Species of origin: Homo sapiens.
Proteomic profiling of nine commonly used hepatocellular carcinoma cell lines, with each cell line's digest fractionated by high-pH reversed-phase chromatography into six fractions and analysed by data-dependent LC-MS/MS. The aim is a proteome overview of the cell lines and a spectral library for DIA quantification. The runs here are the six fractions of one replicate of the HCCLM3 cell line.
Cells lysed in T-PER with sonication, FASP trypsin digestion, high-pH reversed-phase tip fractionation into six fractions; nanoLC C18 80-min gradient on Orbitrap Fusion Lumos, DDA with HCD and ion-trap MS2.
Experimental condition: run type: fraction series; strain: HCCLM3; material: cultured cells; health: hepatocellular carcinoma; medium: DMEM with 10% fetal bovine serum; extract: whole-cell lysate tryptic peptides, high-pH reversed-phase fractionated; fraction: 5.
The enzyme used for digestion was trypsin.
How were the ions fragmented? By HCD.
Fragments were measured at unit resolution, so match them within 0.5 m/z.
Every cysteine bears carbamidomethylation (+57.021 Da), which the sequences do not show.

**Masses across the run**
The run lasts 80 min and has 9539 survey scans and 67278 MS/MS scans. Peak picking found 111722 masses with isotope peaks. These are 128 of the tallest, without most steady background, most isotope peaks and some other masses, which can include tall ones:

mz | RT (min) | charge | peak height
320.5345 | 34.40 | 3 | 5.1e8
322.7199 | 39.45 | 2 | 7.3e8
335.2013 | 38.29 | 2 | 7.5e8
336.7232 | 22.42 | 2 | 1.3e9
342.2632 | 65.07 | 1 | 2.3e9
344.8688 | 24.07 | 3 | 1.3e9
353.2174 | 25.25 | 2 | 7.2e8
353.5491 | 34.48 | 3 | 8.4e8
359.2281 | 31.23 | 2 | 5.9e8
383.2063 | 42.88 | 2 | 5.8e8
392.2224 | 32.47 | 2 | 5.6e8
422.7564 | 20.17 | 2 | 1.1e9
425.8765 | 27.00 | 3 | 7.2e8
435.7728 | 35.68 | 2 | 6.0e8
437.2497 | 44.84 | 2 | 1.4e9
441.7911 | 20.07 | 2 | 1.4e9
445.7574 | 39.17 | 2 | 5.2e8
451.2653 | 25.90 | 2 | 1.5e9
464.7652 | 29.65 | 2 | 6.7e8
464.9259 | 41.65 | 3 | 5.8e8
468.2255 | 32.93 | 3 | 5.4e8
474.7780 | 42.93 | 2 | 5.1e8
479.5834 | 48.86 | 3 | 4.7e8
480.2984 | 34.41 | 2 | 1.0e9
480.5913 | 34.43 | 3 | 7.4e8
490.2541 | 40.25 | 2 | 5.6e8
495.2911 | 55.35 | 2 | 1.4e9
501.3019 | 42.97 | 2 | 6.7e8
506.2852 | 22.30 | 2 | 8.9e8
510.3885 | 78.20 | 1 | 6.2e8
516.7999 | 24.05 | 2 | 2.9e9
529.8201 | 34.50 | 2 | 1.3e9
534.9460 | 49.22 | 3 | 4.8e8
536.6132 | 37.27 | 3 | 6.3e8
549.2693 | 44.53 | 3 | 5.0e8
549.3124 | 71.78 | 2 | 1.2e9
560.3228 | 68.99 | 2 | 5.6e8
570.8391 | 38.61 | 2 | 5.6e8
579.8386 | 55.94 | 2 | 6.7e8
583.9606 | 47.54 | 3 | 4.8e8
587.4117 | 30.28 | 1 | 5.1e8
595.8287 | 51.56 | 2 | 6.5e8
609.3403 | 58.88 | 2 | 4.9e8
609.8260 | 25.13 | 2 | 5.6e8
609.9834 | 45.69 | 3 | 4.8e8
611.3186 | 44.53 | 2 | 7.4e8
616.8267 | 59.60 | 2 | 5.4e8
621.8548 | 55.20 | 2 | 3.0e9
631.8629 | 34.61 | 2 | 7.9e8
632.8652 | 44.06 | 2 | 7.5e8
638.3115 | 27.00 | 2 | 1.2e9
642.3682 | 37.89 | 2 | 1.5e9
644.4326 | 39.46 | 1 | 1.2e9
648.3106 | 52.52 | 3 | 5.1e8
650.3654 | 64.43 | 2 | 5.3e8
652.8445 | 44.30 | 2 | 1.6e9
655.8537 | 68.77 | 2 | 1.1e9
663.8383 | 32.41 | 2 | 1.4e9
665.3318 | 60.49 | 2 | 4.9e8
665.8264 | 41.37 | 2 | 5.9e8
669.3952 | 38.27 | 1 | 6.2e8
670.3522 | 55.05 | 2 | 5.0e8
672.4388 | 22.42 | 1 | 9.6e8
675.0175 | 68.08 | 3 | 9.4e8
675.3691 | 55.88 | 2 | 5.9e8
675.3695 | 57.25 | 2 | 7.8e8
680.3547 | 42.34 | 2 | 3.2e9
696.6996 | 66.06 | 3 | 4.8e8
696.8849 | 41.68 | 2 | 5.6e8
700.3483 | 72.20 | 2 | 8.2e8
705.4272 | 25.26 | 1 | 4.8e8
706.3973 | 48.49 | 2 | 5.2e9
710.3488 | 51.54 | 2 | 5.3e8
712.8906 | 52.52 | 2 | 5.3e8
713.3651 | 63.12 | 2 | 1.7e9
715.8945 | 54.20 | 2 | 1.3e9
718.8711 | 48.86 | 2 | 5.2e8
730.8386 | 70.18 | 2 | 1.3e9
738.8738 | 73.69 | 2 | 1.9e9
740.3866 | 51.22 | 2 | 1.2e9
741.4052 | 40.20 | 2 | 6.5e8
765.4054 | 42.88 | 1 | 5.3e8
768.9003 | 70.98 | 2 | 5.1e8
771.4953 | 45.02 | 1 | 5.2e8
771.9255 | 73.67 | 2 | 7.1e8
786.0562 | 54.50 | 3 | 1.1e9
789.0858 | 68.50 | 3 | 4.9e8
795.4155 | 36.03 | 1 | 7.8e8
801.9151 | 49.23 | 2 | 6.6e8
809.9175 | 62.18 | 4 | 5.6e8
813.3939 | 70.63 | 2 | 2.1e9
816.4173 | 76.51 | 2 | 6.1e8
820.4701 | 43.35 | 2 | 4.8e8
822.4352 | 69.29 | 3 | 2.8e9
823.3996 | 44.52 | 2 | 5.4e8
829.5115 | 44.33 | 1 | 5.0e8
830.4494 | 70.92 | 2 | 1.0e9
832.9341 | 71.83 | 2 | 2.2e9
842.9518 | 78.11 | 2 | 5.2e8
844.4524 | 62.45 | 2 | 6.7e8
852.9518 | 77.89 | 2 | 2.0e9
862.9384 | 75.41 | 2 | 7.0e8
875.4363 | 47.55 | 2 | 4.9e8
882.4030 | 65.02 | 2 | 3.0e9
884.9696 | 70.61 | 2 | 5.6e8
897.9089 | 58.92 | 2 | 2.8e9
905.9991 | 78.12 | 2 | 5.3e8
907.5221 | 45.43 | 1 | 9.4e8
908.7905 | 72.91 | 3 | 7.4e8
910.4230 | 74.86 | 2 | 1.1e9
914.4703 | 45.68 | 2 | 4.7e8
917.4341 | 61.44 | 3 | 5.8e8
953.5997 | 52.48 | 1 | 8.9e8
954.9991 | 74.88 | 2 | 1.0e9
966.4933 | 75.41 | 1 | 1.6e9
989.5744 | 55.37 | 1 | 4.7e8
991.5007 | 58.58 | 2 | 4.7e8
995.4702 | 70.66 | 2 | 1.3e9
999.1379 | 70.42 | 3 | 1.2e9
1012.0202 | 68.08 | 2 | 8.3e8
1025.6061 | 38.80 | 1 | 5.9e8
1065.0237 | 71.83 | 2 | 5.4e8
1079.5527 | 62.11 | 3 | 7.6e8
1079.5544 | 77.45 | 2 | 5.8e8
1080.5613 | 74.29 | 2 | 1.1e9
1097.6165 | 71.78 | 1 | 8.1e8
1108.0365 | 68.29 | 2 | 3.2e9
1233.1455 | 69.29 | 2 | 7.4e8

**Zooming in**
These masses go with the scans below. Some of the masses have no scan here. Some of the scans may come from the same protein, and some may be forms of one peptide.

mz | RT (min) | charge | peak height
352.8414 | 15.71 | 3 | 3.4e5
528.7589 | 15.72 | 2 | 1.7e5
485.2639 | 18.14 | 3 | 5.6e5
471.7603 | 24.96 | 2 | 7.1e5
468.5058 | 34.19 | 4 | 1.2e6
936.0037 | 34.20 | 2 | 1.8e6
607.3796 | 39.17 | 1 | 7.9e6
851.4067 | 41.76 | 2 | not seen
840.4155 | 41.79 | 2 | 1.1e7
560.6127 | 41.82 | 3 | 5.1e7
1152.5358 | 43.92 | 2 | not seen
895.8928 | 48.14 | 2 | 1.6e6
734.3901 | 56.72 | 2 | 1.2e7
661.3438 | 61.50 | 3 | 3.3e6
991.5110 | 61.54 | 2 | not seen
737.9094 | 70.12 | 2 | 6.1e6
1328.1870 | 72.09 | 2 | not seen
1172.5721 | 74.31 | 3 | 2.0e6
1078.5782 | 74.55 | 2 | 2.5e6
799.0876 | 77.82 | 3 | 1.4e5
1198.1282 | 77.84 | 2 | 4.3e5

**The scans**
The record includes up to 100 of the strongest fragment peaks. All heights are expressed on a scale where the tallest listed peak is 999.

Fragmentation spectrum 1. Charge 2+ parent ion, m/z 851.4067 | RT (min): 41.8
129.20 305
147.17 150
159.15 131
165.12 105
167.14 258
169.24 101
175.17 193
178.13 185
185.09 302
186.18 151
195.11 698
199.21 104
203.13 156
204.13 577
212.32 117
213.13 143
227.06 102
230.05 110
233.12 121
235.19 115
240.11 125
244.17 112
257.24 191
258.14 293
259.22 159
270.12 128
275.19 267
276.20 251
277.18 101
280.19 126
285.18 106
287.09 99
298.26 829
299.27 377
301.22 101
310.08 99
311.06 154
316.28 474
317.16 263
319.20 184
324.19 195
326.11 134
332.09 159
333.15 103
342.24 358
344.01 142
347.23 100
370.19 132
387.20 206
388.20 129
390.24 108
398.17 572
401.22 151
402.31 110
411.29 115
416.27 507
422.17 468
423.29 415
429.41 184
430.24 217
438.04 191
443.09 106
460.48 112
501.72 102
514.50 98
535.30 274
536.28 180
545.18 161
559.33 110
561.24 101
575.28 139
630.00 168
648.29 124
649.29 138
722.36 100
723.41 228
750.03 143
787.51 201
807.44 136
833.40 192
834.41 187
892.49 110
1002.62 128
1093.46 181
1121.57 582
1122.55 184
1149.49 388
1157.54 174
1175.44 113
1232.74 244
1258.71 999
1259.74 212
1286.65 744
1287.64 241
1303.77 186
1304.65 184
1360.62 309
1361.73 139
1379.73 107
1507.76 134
Fragment ions: none made
Potential peptides: unknown

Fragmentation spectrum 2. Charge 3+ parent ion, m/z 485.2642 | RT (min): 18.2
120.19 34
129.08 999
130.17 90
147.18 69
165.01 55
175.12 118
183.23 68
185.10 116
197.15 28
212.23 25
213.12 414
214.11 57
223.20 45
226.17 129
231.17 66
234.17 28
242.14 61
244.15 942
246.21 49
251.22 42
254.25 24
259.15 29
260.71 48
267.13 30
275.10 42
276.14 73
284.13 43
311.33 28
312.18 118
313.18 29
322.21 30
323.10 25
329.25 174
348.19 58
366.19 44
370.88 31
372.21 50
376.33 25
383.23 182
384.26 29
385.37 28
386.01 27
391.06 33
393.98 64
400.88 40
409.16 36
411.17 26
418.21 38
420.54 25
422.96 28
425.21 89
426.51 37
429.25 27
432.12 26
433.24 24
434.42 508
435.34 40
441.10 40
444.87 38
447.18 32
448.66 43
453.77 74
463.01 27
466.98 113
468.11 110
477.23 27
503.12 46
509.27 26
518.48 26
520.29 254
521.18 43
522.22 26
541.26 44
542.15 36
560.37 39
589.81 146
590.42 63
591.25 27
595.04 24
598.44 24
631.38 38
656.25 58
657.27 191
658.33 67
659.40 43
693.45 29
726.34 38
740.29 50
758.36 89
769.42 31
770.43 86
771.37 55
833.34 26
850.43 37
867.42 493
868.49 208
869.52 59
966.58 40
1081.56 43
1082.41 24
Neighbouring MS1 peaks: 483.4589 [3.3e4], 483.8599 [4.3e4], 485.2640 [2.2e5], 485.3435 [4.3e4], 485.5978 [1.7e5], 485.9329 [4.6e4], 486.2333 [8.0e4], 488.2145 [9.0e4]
Fragment ions: 175.12 y1+, 246.21 y2+, 259.15 b2-NH3+, 276.14 b2+, 312.18 b8+++, 329.25 y5++, 383.23 y3+, 384.26 y3+ isotope, 434.42 y7++, 520.29 y4+, 521.18 y4+ isotope, 541.26 y9++, 589.81 y10++, 657.27 y5+, 658.33 y5+ isotope, 770.43 y6+, 771.37 y6+ isotope, 867.42 y7+, 868.49 y7+ isotope, 966.58 y8+, 1081.56 y9+, 1082.41 y9+ isotope
Potential peptides:
1. FKPDVPLHHHAR: 99%
Protein: Intermembrane lipid transfer protein VPS13A (VPS13A, Q96RL7)

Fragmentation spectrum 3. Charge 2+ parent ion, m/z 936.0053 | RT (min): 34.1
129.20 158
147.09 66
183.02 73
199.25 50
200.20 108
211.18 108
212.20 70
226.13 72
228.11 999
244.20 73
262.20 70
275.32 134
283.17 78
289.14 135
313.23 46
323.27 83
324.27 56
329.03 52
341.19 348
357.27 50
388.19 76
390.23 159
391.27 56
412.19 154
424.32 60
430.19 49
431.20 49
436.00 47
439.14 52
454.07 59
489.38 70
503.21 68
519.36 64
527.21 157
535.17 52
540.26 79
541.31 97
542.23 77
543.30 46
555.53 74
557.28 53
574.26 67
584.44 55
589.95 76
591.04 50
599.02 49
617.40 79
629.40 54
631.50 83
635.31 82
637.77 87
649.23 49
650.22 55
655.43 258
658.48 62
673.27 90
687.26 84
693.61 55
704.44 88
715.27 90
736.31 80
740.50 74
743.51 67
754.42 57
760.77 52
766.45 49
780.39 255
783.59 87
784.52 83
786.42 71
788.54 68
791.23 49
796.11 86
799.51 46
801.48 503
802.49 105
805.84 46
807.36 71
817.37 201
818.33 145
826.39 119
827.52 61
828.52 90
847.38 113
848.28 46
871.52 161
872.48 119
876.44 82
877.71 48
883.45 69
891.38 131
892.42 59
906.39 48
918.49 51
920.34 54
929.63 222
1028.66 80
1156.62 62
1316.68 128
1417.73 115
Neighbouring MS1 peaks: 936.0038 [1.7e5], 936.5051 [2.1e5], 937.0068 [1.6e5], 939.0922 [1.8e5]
Fragment ions: 129.20 y1-H2O+, 147.09 y1+, 200.20 a2+, 211.18 b2-NH3+, 228.11 b2+, 275.32 y2+, 313.23 a3+, 323.27 b3-H2O+, 341.19 b3+, 390.23 y3+, 391.27 y3+ isotope, 519.36 y4+, 687.26 y6-NH3+ or a6+, 704.44 y6+, 715.27 b6+, 801.48 y7+, 802.49 y7+ isotope, 826.39 b7-NH3+, 827.52 b7-NH3+ isotope, 929.63 y8+, 1028.66 y9+, 1156.62 y10+, 1316.68 y11+, 1417.73 y12+
Potential peptides:
1. LNLLTCQVKPNAEDKK: 99%
Protein: Arf-GAP with SH3 domain, ANK repeat and PH domain-containing protein 1 (ASAP1, Q9ULH1)

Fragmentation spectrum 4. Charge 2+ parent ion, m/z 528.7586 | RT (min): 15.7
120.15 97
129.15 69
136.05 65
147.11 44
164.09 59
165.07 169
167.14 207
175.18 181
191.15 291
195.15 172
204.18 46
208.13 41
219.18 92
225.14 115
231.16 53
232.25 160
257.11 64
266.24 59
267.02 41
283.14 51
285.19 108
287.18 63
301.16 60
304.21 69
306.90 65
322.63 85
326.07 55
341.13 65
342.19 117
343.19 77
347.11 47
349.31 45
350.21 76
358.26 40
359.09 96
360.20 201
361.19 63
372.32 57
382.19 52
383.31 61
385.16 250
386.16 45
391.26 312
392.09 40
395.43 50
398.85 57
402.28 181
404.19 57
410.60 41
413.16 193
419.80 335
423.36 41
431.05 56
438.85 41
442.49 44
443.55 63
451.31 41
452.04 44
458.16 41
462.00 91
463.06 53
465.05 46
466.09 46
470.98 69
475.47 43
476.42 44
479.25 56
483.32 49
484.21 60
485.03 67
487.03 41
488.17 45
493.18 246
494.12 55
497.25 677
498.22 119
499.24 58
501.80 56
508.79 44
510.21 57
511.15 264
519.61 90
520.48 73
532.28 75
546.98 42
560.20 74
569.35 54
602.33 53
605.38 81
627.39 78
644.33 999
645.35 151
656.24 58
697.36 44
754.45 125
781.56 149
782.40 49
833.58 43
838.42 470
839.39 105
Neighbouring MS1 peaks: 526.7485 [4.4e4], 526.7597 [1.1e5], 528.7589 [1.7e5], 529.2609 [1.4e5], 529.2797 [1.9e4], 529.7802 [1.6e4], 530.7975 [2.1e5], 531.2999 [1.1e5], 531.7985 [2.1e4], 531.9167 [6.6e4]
Fragment ions: 120.15 imm. F, 175.18 y1+, 191.15 a2+, 219.18 b2+, 232.25 y2+, 322.63 y5++, 342.19 y3-H2O+, 360.20 y3+, 361.19 y3+ isotope, 385.16 a4+, 391.26 y6++, 413.16 b4+, 419.80 y7++, 493.18 y8++, 497.25 y4+, 498.22 y4+ isotope, 519.61 parent-H2O++, 560.20 b5+, 644.33 y5+, 645.35 y5+ isotope, 697.36 b6+, 838.42 y7+, 839.39 y7+ isotope
Potential peptides:
1. AFGHFHQGR: 99%
Protein: Myotubularin-related protein 11 (MTMR11, A4FU01)

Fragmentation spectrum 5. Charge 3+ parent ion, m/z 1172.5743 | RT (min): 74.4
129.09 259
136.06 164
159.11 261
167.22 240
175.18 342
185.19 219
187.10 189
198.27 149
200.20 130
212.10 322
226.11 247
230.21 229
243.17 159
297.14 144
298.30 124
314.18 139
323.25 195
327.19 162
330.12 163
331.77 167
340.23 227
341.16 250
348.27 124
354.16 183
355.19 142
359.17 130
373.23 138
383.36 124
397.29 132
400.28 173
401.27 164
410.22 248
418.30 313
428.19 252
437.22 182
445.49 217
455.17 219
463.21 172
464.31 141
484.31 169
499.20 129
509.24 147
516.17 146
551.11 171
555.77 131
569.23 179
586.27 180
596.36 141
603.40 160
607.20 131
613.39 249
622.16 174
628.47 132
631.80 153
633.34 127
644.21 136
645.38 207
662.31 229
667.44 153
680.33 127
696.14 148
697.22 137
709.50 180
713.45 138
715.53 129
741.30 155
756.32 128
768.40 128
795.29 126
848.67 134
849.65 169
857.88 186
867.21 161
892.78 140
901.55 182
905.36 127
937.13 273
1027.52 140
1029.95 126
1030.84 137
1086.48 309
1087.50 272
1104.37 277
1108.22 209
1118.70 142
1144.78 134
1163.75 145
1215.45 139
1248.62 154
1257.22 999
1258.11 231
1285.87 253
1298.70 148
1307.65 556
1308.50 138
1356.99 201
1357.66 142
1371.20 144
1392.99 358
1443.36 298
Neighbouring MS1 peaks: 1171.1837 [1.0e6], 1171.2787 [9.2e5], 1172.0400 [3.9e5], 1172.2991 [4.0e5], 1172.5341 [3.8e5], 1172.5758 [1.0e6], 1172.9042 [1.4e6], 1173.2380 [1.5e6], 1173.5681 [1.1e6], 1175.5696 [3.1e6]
Fragment ions: 159.11 imm. W, 175.18 y1+, 212.10 b2-H2O+, 230.21 b2+, 340.23 b3-H2O+, 341.16 b3-NH3+, 400.28 y3-H2O+, 418.30 y3+, 428.19 b4-NH3+, 645.38 y5-NH3+, 662.31 y5+, 857.88 y15++ or b15++, 901.55 y16++ or b16++, 937.13 y17++, 1029.95 y18++, 1144.78 y20++, 1257.22 y22++, 1307.65 y23++, 1392.99 y25++, 1443.36 y26++
Potential peptides:
1. QTQSWTAVTPQQTWASPAEVVDLTLDEDSRR: 99%
Protein: Isoform 2 of Protein ARK2N (ARK2N, Q96B23-2) (or a close relative)

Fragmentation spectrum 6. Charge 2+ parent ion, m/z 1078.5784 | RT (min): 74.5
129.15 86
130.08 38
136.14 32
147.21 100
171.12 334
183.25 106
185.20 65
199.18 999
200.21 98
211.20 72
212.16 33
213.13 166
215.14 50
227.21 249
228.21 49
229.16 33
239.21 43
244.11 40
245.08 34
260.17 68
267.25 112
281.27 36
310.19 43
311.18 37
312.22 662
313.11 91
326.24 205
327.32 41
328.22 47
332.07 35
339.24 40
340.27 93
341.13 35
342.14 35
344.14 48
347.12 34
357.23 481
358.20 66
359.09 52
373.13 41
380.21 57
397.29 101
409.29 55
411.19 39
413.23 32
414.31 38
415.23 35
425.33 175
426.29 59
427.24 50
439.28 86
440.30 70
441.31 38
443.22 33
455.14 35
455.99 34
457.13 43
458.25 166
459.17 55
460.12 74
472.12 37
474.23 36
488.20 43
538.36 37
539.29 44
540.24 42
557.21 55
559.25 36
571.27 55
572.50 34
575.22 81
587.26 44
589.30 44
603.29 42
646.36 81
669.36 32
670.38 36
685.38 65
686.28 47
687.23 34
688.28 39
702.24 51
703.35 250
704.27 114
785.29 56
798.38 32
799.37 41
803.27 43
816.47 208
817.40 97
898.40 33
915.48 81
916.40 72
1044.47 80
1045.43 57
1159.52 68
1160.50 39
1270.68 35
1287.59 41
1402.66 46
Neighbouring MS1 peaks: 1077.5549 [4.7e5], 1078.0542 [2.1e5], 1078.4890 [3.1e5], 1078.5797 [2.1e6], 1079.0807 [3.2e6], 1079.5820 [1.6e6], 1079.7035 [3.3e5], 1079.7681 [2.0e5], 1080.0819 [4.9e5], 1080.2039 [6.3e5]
Fragment ions: 129.15 y1-H2O+, 147.21 y1+, 171.12 a2+, 199.18 b2+, 260.17 y2+, 312.22 b3+, 339.24 y3-H2O+, 340.27 y3-NH3+, 357.23 y3+, 358.20 y3+ isotope, 397.29 a4+, 425.33 b4+, 426.29 b4+ isotope, 458.25 y4+, 459.17 y4+ isotope, 538.36 b5+, 589.30 y5+, 646.36 y6+, 685.38 y7-H2O+, 703.35 y7+, 704.27 y7+ isotope, 816.47 y8+, 817.40 y8+ isotope, 915.48 y9+, 1159.52 y11+, 1160.50 y11+ isotope, 1270.68 y12-NH3+, 1287.59 y12+, 1402.66 y13+
Potential peptides:
1. VVLLLTDDQDEVLGGMTPLK: 99%
Protein: N-acetylglucosamine-6-sulfatase (GNS, P15586)

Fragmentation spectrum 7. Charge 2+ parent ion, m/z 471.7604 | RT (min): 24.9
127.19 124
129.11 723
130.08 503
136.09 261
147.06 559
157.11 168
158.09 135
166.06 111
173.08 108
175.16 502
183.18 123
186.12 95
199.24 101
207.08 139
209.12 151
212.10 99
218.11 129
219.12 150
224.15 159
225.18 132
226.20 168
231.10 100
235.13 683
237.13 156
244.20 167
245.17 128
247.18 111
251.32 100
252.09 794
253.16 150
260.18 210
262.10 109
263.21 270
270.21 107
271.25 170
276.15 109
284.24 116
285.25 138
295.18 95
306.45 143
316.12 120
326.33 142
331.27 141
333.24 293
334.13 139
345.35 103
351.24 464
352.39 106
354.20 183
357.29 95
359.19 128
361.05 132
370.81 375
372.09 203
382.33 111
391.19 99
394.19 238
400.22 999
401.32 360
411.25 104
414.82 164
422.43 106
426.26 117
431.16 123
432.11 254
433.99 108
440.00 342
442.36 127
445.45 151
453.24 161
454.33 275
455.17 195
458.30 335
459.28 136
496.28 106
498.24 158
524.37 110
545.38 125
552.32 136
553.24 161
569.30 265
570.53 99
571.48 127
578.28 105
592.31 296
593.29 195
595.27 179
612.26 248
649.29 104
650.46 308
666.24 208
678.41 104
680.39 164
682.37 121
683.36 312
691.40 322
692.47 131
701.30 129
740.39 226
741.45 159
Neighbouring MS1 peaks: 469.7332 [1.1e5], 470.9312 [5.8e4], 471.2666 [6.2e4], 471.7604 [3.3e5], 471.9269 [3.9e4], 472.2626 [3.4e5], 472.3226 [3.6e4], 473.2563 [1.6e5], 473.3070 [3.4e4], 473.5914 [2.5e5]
Fragment ions: 129.11 y1-H2O+, 147.06 y1+, 224.15 a2+, 235.13 b2-NH3+, 252.09 b2+, 260.18 y2+, 331.27 y3+, 351.24 b3+, 352.39 b3+ isotope, 498.24 b4+, 592.31 y5+, 595.27 b5-NH3+, 612.26 b5+, 666.24 b6-NH3+, 683.36 b6+, 691.40 y6+, 692.47 y6+ isotope
Potential peptides:
1. NHVFNALK: 99%
Protein: Serine/threonine-protein kinase RIO3 (RIOK3, O14730)

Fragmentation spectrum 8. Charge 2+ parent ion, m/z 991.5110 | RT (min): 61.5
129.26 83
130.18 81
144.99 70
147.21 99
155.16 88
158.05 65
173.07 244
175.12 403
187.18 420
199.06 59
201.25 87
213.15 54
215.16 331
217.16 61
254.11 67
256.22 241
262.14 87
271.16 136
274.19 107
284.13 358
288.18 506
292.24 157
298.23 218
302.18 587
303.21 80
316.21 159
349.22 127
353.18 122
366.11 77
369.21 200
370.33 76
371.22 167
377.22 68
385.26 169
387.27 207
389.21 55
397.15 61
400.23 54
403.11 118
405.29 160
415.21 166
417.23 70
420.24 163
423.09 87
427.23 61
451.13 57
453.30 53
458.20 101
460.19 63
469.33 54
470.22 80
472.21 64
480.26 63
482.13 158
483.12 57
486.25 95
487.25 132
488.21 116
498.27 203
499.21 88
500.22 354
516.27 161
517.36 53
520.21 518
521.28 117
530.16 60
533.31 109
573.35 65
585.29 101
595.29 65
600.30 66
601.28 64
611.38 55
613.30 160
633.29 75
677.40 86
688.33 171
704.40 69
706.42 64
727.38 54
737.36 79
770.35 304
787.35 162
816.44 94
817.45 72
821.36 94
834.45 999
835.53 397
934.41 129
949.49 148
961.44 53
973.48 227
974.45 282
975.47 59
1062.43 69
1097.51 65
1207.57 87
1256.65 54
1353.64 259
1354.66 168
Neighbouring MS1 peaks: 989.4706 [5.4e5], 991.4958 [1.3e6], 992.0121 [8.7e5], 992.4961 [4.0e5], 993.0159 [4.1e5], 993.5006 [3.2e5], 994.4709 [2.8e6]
Fragment ions: 129.26 y1-H2O+, 147.21 y1+, 187.18 a2+, 215.16 b2+, 262.14 y2+, 288.18 a3+, 298.23 b3-H2O+, 316.21 b3+, 349.22 y3+, 369.21 b4-H2O+, 387.27 b4+, 403.11 y4-NH3+, 420.24 y4+, 498.27 b5-H2O+, 499.21 b5-H2O+ isotope, 516.27 b5+, 517.36 b5+ isotope, 533.31 y5+, 600.30 y11++, 611.38 b6-H2O+, 677.40 y13++, 737.36 y7+, 816.44 y8-H2O+, 834.45 y8+, 835.53 y8+ isotope, 949.49 y9+, 1062.43 y10+, 1256.65 y12+, 1353.64 y13+, 1354.66 y13+ isotope
Potential peptides:
1. TITAEIPGHLDPGFLASDK: 99%
Protein: Isoform 2 of Protein ARK2N (ARK2N, Q96B23-2)

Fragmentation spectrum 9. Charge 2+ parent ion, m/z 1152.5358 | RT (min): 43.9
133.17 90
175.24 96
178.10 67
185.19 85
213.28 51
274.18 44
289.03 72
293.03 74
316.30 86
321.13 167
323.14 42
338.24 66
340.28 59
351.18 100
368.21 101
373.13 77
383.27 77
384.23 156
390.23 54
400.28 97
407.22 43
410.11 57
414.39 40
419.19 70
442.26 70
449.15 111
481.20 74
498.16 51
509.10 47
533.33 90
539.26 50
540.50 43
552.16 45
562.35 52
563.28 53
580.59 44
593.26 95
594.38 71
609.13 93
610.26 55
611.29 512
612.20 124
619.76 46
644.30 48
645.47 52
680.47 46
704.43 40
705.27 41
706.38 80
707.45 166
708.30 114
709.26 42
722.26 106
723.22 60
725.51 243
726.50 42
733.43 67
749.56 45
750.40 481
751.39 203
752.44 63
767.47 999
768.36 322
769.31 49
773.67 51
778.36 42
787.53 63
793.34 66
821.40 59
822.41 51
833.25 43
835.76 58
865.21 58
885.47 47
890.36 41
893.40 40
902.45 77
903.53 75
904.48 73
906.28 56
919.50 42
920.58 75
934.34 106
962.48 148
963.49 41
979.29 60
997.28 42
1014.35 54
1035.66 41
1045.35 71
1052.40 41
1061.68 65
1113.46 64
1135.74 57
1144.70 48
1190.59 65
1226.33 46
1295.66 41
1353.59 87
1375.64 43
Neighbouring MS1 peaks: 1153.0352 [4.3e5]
Fragment ions: 175.24 y1+, 185.19 a2+, 213.28 b2+, 373.13 b3+, 383.27 y3-NH3+, 400.28 y3+, 533.33 b4+, 750.40 y6-NH3+, 751.39 y6-NH3+ isotope, 767.47 y6+, 768.36 y6+ isotope, 793.34 a6+, 821.40 b6+, 934.34 b7+, 962.48 y8-NH3+, 963.49 y8-NH3+ isotope, 1061.68 y9-NH3+, 1190.59 y10-NH3+, 1353.59 y11-NH3+
Potential peptides:
1. LVCCCQLYEVPDPNRPQR: 99%
Protein: IQ motif and SEC7 domain-containing protein 2 (IQSEC2, Q5JU85)

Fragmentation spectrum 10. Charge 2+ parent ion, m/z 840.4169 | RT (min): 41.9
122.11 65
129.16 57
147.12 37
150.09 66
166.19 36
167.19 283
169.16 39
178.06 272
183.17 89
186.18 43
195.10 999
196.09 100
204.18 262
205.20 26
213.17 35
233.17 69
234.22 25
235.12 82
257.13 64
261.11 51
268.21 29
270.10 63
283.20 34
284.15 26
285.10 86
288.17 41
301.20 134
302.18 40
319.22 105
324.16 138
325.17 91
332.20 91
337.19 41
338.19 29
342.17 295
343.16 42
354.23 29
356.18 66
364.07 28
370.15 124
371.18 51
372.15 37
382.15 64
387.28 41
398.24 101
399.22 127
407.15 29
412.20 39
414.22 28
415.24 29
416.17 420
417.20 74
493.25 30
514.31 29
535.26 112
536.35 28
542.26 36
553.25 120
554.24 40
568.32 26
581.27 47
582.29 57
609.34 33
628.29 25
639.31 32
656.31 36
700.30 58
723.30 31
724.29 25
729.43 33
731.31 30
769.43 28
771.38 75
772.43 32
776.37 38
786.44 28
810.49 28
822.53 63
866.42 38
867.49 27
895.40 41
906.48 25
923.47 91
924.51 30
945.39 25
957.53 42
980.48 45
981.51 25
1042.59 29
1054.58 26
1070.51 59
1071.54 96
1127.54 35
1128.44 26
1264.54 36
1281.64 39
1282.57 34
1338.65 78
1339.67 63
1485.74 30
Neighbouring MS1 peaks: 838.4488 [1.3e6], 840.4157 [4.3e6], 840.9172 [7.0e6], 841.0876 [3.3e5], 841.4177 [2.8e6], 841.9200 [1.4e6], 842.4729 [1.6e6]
Fragment ions: 129.16 y1-H2O+, 147.12 y1+, 167.19 a2+, 178.06 b2-NH3+, 186.18 y2-H2O+, 195.10 b2+, 204.18 y2+, 301.20 y3-H2O+, 319.22 y3+, 324.16 b3-H2O+, 342.17 b3+, 398.24 y4-H2O+, 399.22 b4+, 416.17 y4+, 417.20 y4+ isotope, 535.26 y5-H2O+, 553.25 y5+, 554.24 y5+ isotope, 581.27 a6+, 609.34 b6+, 700.30 y6+, 723.30 b7+, 771.38 y7+, 772.43 y7+ isotope, 810.49 b8+, 957.53 y9+, 980.48 b10+, 981.51 b10+ isotope, 1054.58 y10-NH3+, 1071.54 y10+, 1127.54 b11+, 1128.44 b11+ isotope, 1264.54 b12+, 1281.64 y12+, 1282.57 y12+ isotope, 1338.65 y13+, 1339.67 y13+ isotope, 1485.74 y14+
Potential peptides:
1. GHFGPINSVAFHPDGK: 99%
Protein: Eukaryotic translation initiation factor 3 subunit I (EIF3I, Q13347)

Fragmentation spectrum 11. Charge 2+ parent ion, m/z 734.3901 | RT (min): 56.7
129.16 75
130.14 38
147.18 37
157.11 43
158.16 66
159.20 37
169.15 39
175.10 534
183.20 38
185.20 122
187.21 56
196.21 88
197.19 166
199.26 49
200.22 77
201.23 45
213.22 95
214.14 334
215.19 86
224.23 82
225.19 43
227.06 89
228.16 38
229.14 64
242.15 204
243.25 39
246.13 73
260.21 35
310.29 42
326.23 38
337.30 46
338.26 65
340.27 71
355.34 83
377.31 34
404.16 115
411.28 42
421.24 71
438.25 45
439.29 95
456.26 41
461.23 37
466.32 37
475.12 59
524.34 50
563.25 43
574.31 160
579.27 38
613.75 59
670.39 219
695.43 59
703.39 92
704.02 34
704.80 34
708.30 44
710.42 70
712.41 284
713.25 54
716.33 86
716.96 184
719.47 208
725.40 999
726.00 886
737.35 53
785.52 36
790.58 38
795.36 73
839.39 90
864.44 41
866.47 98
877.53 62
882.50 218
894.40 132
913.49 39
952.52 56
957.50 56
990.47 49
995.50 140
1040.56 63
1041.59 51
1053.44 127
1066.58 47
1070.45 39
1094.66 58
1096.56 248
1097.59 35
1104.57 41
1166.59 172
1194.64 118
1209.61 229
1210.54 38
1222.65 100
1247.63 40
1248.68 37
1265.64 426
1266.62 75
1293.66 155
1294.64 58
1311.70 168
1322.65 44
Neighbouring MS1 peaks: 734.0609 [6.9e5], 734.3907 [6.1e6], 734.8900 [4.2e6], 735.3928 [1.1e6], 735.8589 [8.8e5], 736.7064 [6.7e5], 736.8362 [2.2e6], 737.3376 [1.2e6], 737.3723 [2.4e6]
Fragment ions: none made
Potential peptides: no confident match

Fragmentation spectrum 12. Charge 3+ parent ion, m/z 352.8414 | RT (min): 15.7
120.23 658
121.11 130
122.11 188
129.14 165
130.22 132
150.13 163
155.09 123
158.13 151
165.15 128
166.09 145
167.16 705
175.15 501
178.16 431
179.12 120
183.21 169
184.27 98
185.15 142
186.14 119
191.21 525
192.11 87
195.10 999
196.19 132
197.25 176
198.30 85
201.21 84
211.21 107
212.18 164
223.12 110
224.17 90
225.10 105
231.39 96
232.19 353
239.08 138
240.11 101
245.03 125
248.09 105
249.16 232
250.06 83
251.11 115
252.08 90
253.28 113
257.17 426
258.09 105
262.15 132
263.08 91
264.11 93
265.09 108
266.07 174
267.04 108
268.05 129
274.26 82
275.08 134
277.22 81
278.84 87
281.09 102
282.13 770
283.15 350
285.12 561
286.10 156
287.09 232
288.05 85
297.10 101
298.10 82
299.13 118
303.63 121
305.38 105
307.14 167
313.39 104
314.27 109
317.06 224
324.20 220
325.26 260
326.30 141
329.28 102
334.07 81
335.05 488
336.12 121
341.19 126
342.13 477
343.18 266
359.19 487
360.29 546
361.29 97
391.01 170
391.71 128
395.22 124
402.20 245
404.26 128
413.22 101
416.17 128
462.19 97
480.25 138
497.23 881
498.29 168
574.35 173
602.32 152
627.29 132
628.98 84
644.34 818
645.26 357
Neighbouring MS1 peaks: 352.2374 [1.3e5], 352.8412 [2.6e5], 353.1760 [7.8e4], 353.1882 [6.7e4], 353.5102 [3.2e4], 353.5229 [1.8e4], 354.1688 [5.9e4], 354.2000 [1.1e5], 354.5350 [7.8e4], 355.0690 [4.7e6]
The same neutral mass as scan 4, at another charge and at about the same time. The peaks in common include scan 4's y1+, y2+, y3+, y4+ and y5+.
Fragment ions: 120.23 imm. F, 175.15 y1+, 191.21 a2+, 232.19 y2+, 249.16 y4++, 360.29 y3+, 361.29 y3+ isotope, 413.22 b4+ or b7++, 497.23 y4+, 498.29 y4+ isotope, 644.34 y5+, 645.26 y5+ isotope
Potential peptides:
1. AFGHFHQGR: 99%
Protein: Myotubularin-related protein 11 (MTMR11, A4FU01)

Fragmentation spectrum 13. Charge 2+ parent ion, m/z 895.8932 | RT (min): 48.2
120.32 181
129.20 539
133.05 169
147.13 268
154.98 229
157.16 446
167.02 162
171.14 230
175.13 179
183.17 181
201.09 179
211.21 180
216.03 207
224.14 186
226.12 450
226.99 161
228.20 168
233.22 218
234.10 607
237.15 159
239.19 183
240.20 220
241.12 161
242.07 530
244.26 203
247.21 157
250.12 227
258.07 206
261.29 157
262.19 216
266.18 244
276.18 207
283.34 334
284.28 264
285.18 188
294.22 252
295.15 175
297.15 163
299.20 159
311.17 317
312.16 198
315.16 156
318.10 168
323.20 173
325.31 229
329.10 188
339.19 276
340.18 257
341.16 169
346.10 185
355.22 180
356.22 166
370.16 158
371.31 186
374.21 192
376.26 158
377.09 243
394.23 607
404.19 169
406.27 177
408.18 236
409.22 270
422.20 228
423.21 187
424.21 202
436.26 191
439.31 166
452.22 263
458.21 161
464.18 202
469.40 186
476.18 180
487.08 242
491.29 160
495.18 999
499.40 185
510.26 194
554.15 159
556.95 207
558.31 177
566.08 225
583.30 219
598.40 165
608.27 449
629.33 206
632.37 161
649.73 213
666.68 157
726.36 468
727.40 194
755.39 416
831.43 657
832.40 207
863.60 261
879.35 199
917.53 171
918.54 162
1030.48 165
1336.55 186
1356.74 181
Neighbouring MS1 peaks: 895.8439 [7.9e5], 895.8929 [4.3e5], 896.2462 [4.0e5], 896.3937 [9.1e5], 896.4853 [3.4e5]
Fragment ions: 129.20 y1-H2O+, 147.13 y1+, 224.14 b3-H2O+, 234.10 y2+, 242.07 b3+, 311.17 b4-H2O+, 329.10 b4+, 377.09 y3-NH3+, 394.23 y3+, 495.18 y4+, 583.30 b7-H2O+, 608.27 y5+, 755.39 y6+, 1030.48 y8+
Potential peptides:
1. SGPSTNGCQFFITCSK: 99%
Protein: Peptidyl-prolyl cis-trans isomerase H (PPIH, O43447)

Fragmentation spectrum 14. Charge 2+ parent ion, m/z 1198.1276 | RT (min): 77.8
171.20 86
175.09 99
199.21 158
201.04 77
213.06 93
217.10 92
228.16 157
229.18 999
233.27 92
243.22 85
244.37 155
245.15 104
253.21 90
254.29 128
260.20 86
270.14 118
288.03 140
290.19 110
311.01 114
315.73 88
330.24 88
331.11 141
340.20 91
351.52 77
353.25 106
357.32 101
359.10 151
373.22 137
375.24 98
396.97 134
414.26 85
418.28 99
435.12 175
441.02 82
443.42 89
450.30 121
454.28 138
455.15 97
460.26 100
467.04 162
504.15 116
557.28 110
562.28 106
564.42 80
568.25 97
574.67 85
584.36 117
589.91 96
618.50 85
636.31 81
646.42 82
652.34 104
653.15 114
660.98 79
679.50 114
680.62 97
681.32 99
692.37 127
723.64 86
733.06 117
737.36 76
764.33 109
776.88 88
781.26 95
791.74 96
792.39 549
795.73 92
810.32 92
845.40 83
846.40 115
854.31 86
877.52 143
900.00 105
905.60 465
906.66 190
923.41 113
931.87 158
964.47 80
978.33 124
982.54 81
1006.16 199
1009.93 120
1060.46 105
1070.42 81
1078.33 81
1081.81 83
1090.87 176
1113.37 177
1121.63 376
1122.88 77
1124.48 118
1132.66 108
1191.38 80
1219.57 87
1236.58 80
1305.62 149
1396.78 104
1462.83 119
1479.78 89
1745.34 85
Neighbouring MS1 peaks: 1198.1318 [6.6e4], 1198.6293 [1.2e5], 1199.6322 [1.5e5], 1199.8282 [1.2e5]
Fragment ions: 229.18 y2+, 254.29 b2+, 330.24 y3+, 340.20 a3+, 450.30 b4-NH3+, 467.04 b4+, 557.28 y6-H2O+, 679.50 b6+, 792.39 b7+, 877.52 a8+, 905.60 b8+, 906.66 b8+ isotope, 1121.63 b10+, 1219.57 b11-NH3+, 1236.58 b11+, 1479.78 b13+
Potential peptides:
1. RPNVVLLLTDDQDEVLGGMTPL: 99%
Protein: N-acetylglucosamine-6-sulfatase (GNS, P15586)

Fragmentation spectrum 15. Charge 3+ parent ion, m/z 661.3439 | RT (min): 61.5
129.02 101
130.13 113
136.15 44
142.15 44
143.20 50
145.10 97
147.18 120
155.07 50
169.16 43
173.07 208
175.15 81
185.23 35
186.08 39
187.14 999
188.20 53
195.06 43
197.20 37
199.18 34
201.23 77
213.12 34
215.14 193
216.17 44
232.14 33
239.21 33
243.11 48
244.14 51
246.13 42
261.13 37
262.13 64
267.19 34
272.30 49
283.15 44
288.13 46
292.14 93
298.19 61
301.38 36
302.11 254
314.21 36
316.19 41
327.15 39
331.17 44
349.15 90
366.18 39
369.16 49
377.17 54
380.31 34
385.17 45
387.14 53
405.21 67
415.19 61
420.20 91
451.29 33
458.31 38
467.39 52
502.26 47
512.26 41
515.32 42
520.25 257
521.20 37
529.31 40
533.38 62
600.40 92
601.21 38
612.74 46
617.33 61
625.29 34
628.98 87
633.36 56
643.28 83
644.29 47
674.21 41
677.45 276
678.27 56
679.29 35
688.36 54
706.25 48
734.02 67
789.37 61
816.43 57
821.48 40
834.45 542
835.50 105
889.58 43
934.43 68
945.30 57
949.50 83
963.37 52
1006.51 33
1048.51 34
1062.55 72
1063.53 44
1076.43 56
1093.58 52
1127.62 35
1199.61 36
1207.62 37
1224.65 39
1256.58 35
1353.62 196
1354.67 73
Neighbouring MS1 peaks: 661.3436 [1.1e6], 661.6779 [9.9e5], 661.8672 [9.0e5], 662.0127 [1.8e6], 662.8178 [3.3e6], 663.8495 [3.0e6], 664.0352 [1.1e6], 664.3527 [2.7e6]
Same neutral mass as scan 8, in a different charge state and at about the same time. The peaks in common include that scan's y5+, y8+, y9+, y10+, y11++, y12+, y13+ and y13++.
Fragment ions: 129.02 y1-H2O+, 130.13 y1-NH3+, 147.18 y1+, 175.15 y3++, 187.14 a2+, 215.14 b2+, 244.14 y2-H2O+, 262.13 y2+, 298.19 b3-H2O+, 316.19 b3+, 331.17 y3-H2O+, 349.15 y3+, 387.14 b4+, 420.20 y4+, 515.32 y5-H2O+, 533.38 y5+, 600.40 y11++, 628.98 y12++, 643.28 b13-H2O++ or b13-NH3++, 677.45 y13++, 734.02 y14++, 816.43 y8-H2O+, 834.45 y8+, 835.50 y8+ isotope, 949.50 y9+, 1062.55 y10+, 1063.53 y10+ isotope, 1199.61 y11+, 1256.58 y12+, 1353.62 y13+, 1354.67 y13+ isotope
Potential peptides:
1. TITAEIPGHLDPGFLASDK: 99%
Protein: Isoform 2 of Protein ARK2N (ARK2N, Q96B23-2)

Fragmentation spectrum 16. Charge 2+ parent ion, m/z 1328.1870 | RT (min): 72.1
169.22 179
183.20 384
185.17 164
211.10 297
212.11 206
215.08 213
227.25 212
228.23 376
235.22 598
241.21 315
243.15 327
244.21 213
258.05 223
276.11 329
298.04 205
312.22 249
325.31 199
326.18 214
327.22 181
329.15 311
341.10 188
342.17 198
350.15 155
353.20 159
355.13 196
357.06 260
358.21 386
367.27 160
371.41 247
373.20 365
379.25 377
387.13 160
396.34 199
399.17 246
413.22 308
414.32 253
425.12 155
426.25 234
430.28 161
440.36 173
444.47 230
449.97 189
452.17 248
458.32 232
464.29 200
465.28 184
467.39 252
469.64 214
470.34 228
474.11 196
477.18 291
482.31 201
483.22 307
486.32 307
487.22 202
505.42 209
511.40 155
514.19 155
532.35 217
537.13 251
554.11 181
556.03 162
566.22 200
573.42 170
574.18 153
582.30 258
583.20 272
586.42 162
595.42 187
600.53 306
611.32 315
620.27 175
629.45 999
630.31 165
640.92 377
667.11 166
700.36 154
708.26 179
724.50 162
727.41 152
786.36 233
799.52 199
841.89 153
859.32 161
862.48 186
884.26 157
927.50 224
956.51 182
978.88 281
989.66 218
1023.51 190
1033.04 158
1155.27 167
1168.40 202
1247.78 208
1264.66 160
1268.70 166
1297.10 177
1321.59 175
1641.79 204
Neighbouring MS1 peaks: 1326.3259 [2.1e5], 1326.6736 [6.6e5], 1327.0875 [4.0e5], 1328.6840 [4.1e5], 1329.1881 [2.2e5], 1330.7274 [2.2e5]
Fragment ions: 211.10 b2-NH3+, 228.23 b2+, 325.31 b3-NH3+, 342.17 b3+, 532.35 y4+, 582.30 b5-H2O+, 583.20 b5-NH3+, 600.53 b5+, 629.45 y5+, 630.31 y5+ isotope, 724.50 y6-H2O+, 799.52 y7+, 927.50 y8+, 1268.70 y11+, 1641.79 y14+
Potential peptides:
1. INNEEIVSDPIYIEVQGLPHFTK: 90%
Protein: Tyrosine-protein kinase Mer (MERTK, Q12866)

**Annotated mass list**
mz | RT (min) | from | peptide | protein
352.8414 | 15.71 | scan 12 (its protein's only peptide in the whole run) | AFGHFHQGR | MTMR11 (rests on one peptide)
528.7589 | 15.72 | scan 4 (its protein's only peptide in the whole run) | AFGHFHQGR | MTMR11 (rests on one peptide)
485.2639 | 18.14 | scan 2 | FKPDVPLHHHAR | VPS13A
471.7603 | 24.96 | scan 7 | NHVFNALK | RIOK3
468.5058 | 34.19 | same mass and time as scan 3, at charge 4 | LNLLTCQVKPNAEDKK | ASAP1
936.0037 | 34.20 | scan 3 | LNLLTCQVKPNAEDKK | ASAP1
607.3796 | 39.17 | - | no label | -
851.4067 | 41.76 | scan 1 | no label | -
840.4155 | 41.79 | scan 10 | GHFGPINSVAFHPDGK | EIF3I
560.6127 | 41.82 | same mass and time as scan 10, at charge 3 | GHFGPINSVAFHPDGK | EIF3I
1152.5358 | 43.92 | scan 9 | LVCCCQLYEVPDPNRPQR | IQSEC2
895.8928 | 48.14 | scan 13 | SGPSTNGCQFFITCSK | PPIH
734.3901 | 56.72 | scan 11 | no label | -
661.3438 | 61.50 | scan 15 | TITAEIPGHLDPGFLASDK | ARK2N
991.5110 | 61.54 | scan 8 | TITAEIPGHLDPGFLASDK | ARK2N
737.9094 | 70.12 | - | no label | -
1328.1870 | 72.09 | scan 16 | INNEEIVSDPIYIEVQGLPHFTK | MERTK
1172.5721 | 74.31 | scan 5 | QTQSWTAVTPQQTWASPAEVVDLTLDEDSRR | ARK2N (or a close relative)
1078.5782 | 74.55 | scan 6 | VVLLLTDDQDEVLGGMTPLK | GNS
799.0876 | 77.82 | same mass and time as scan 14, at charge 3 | RPNVVLLLTDDQDEVLGGMTPL | GNS
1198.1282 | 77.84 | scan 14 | RPNVVLLLTDDQDEVLGGMTPL | GNS

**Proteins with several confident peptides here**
- Scans 5, 8 and 15: 2 peptides of Isoform 2 of Protein ARK2N (ARK2N, Q96B23-2). These scans cover residues 232-250 and 309-339 of its 343 residues. 1 of the peptides could also come from a close relative.
- Scans 6 and 14: 2 peptides of N-acetylglucosamine-6-sulfatase (GNS, P15586). These scans cover residues 46-68 of its 552 residues.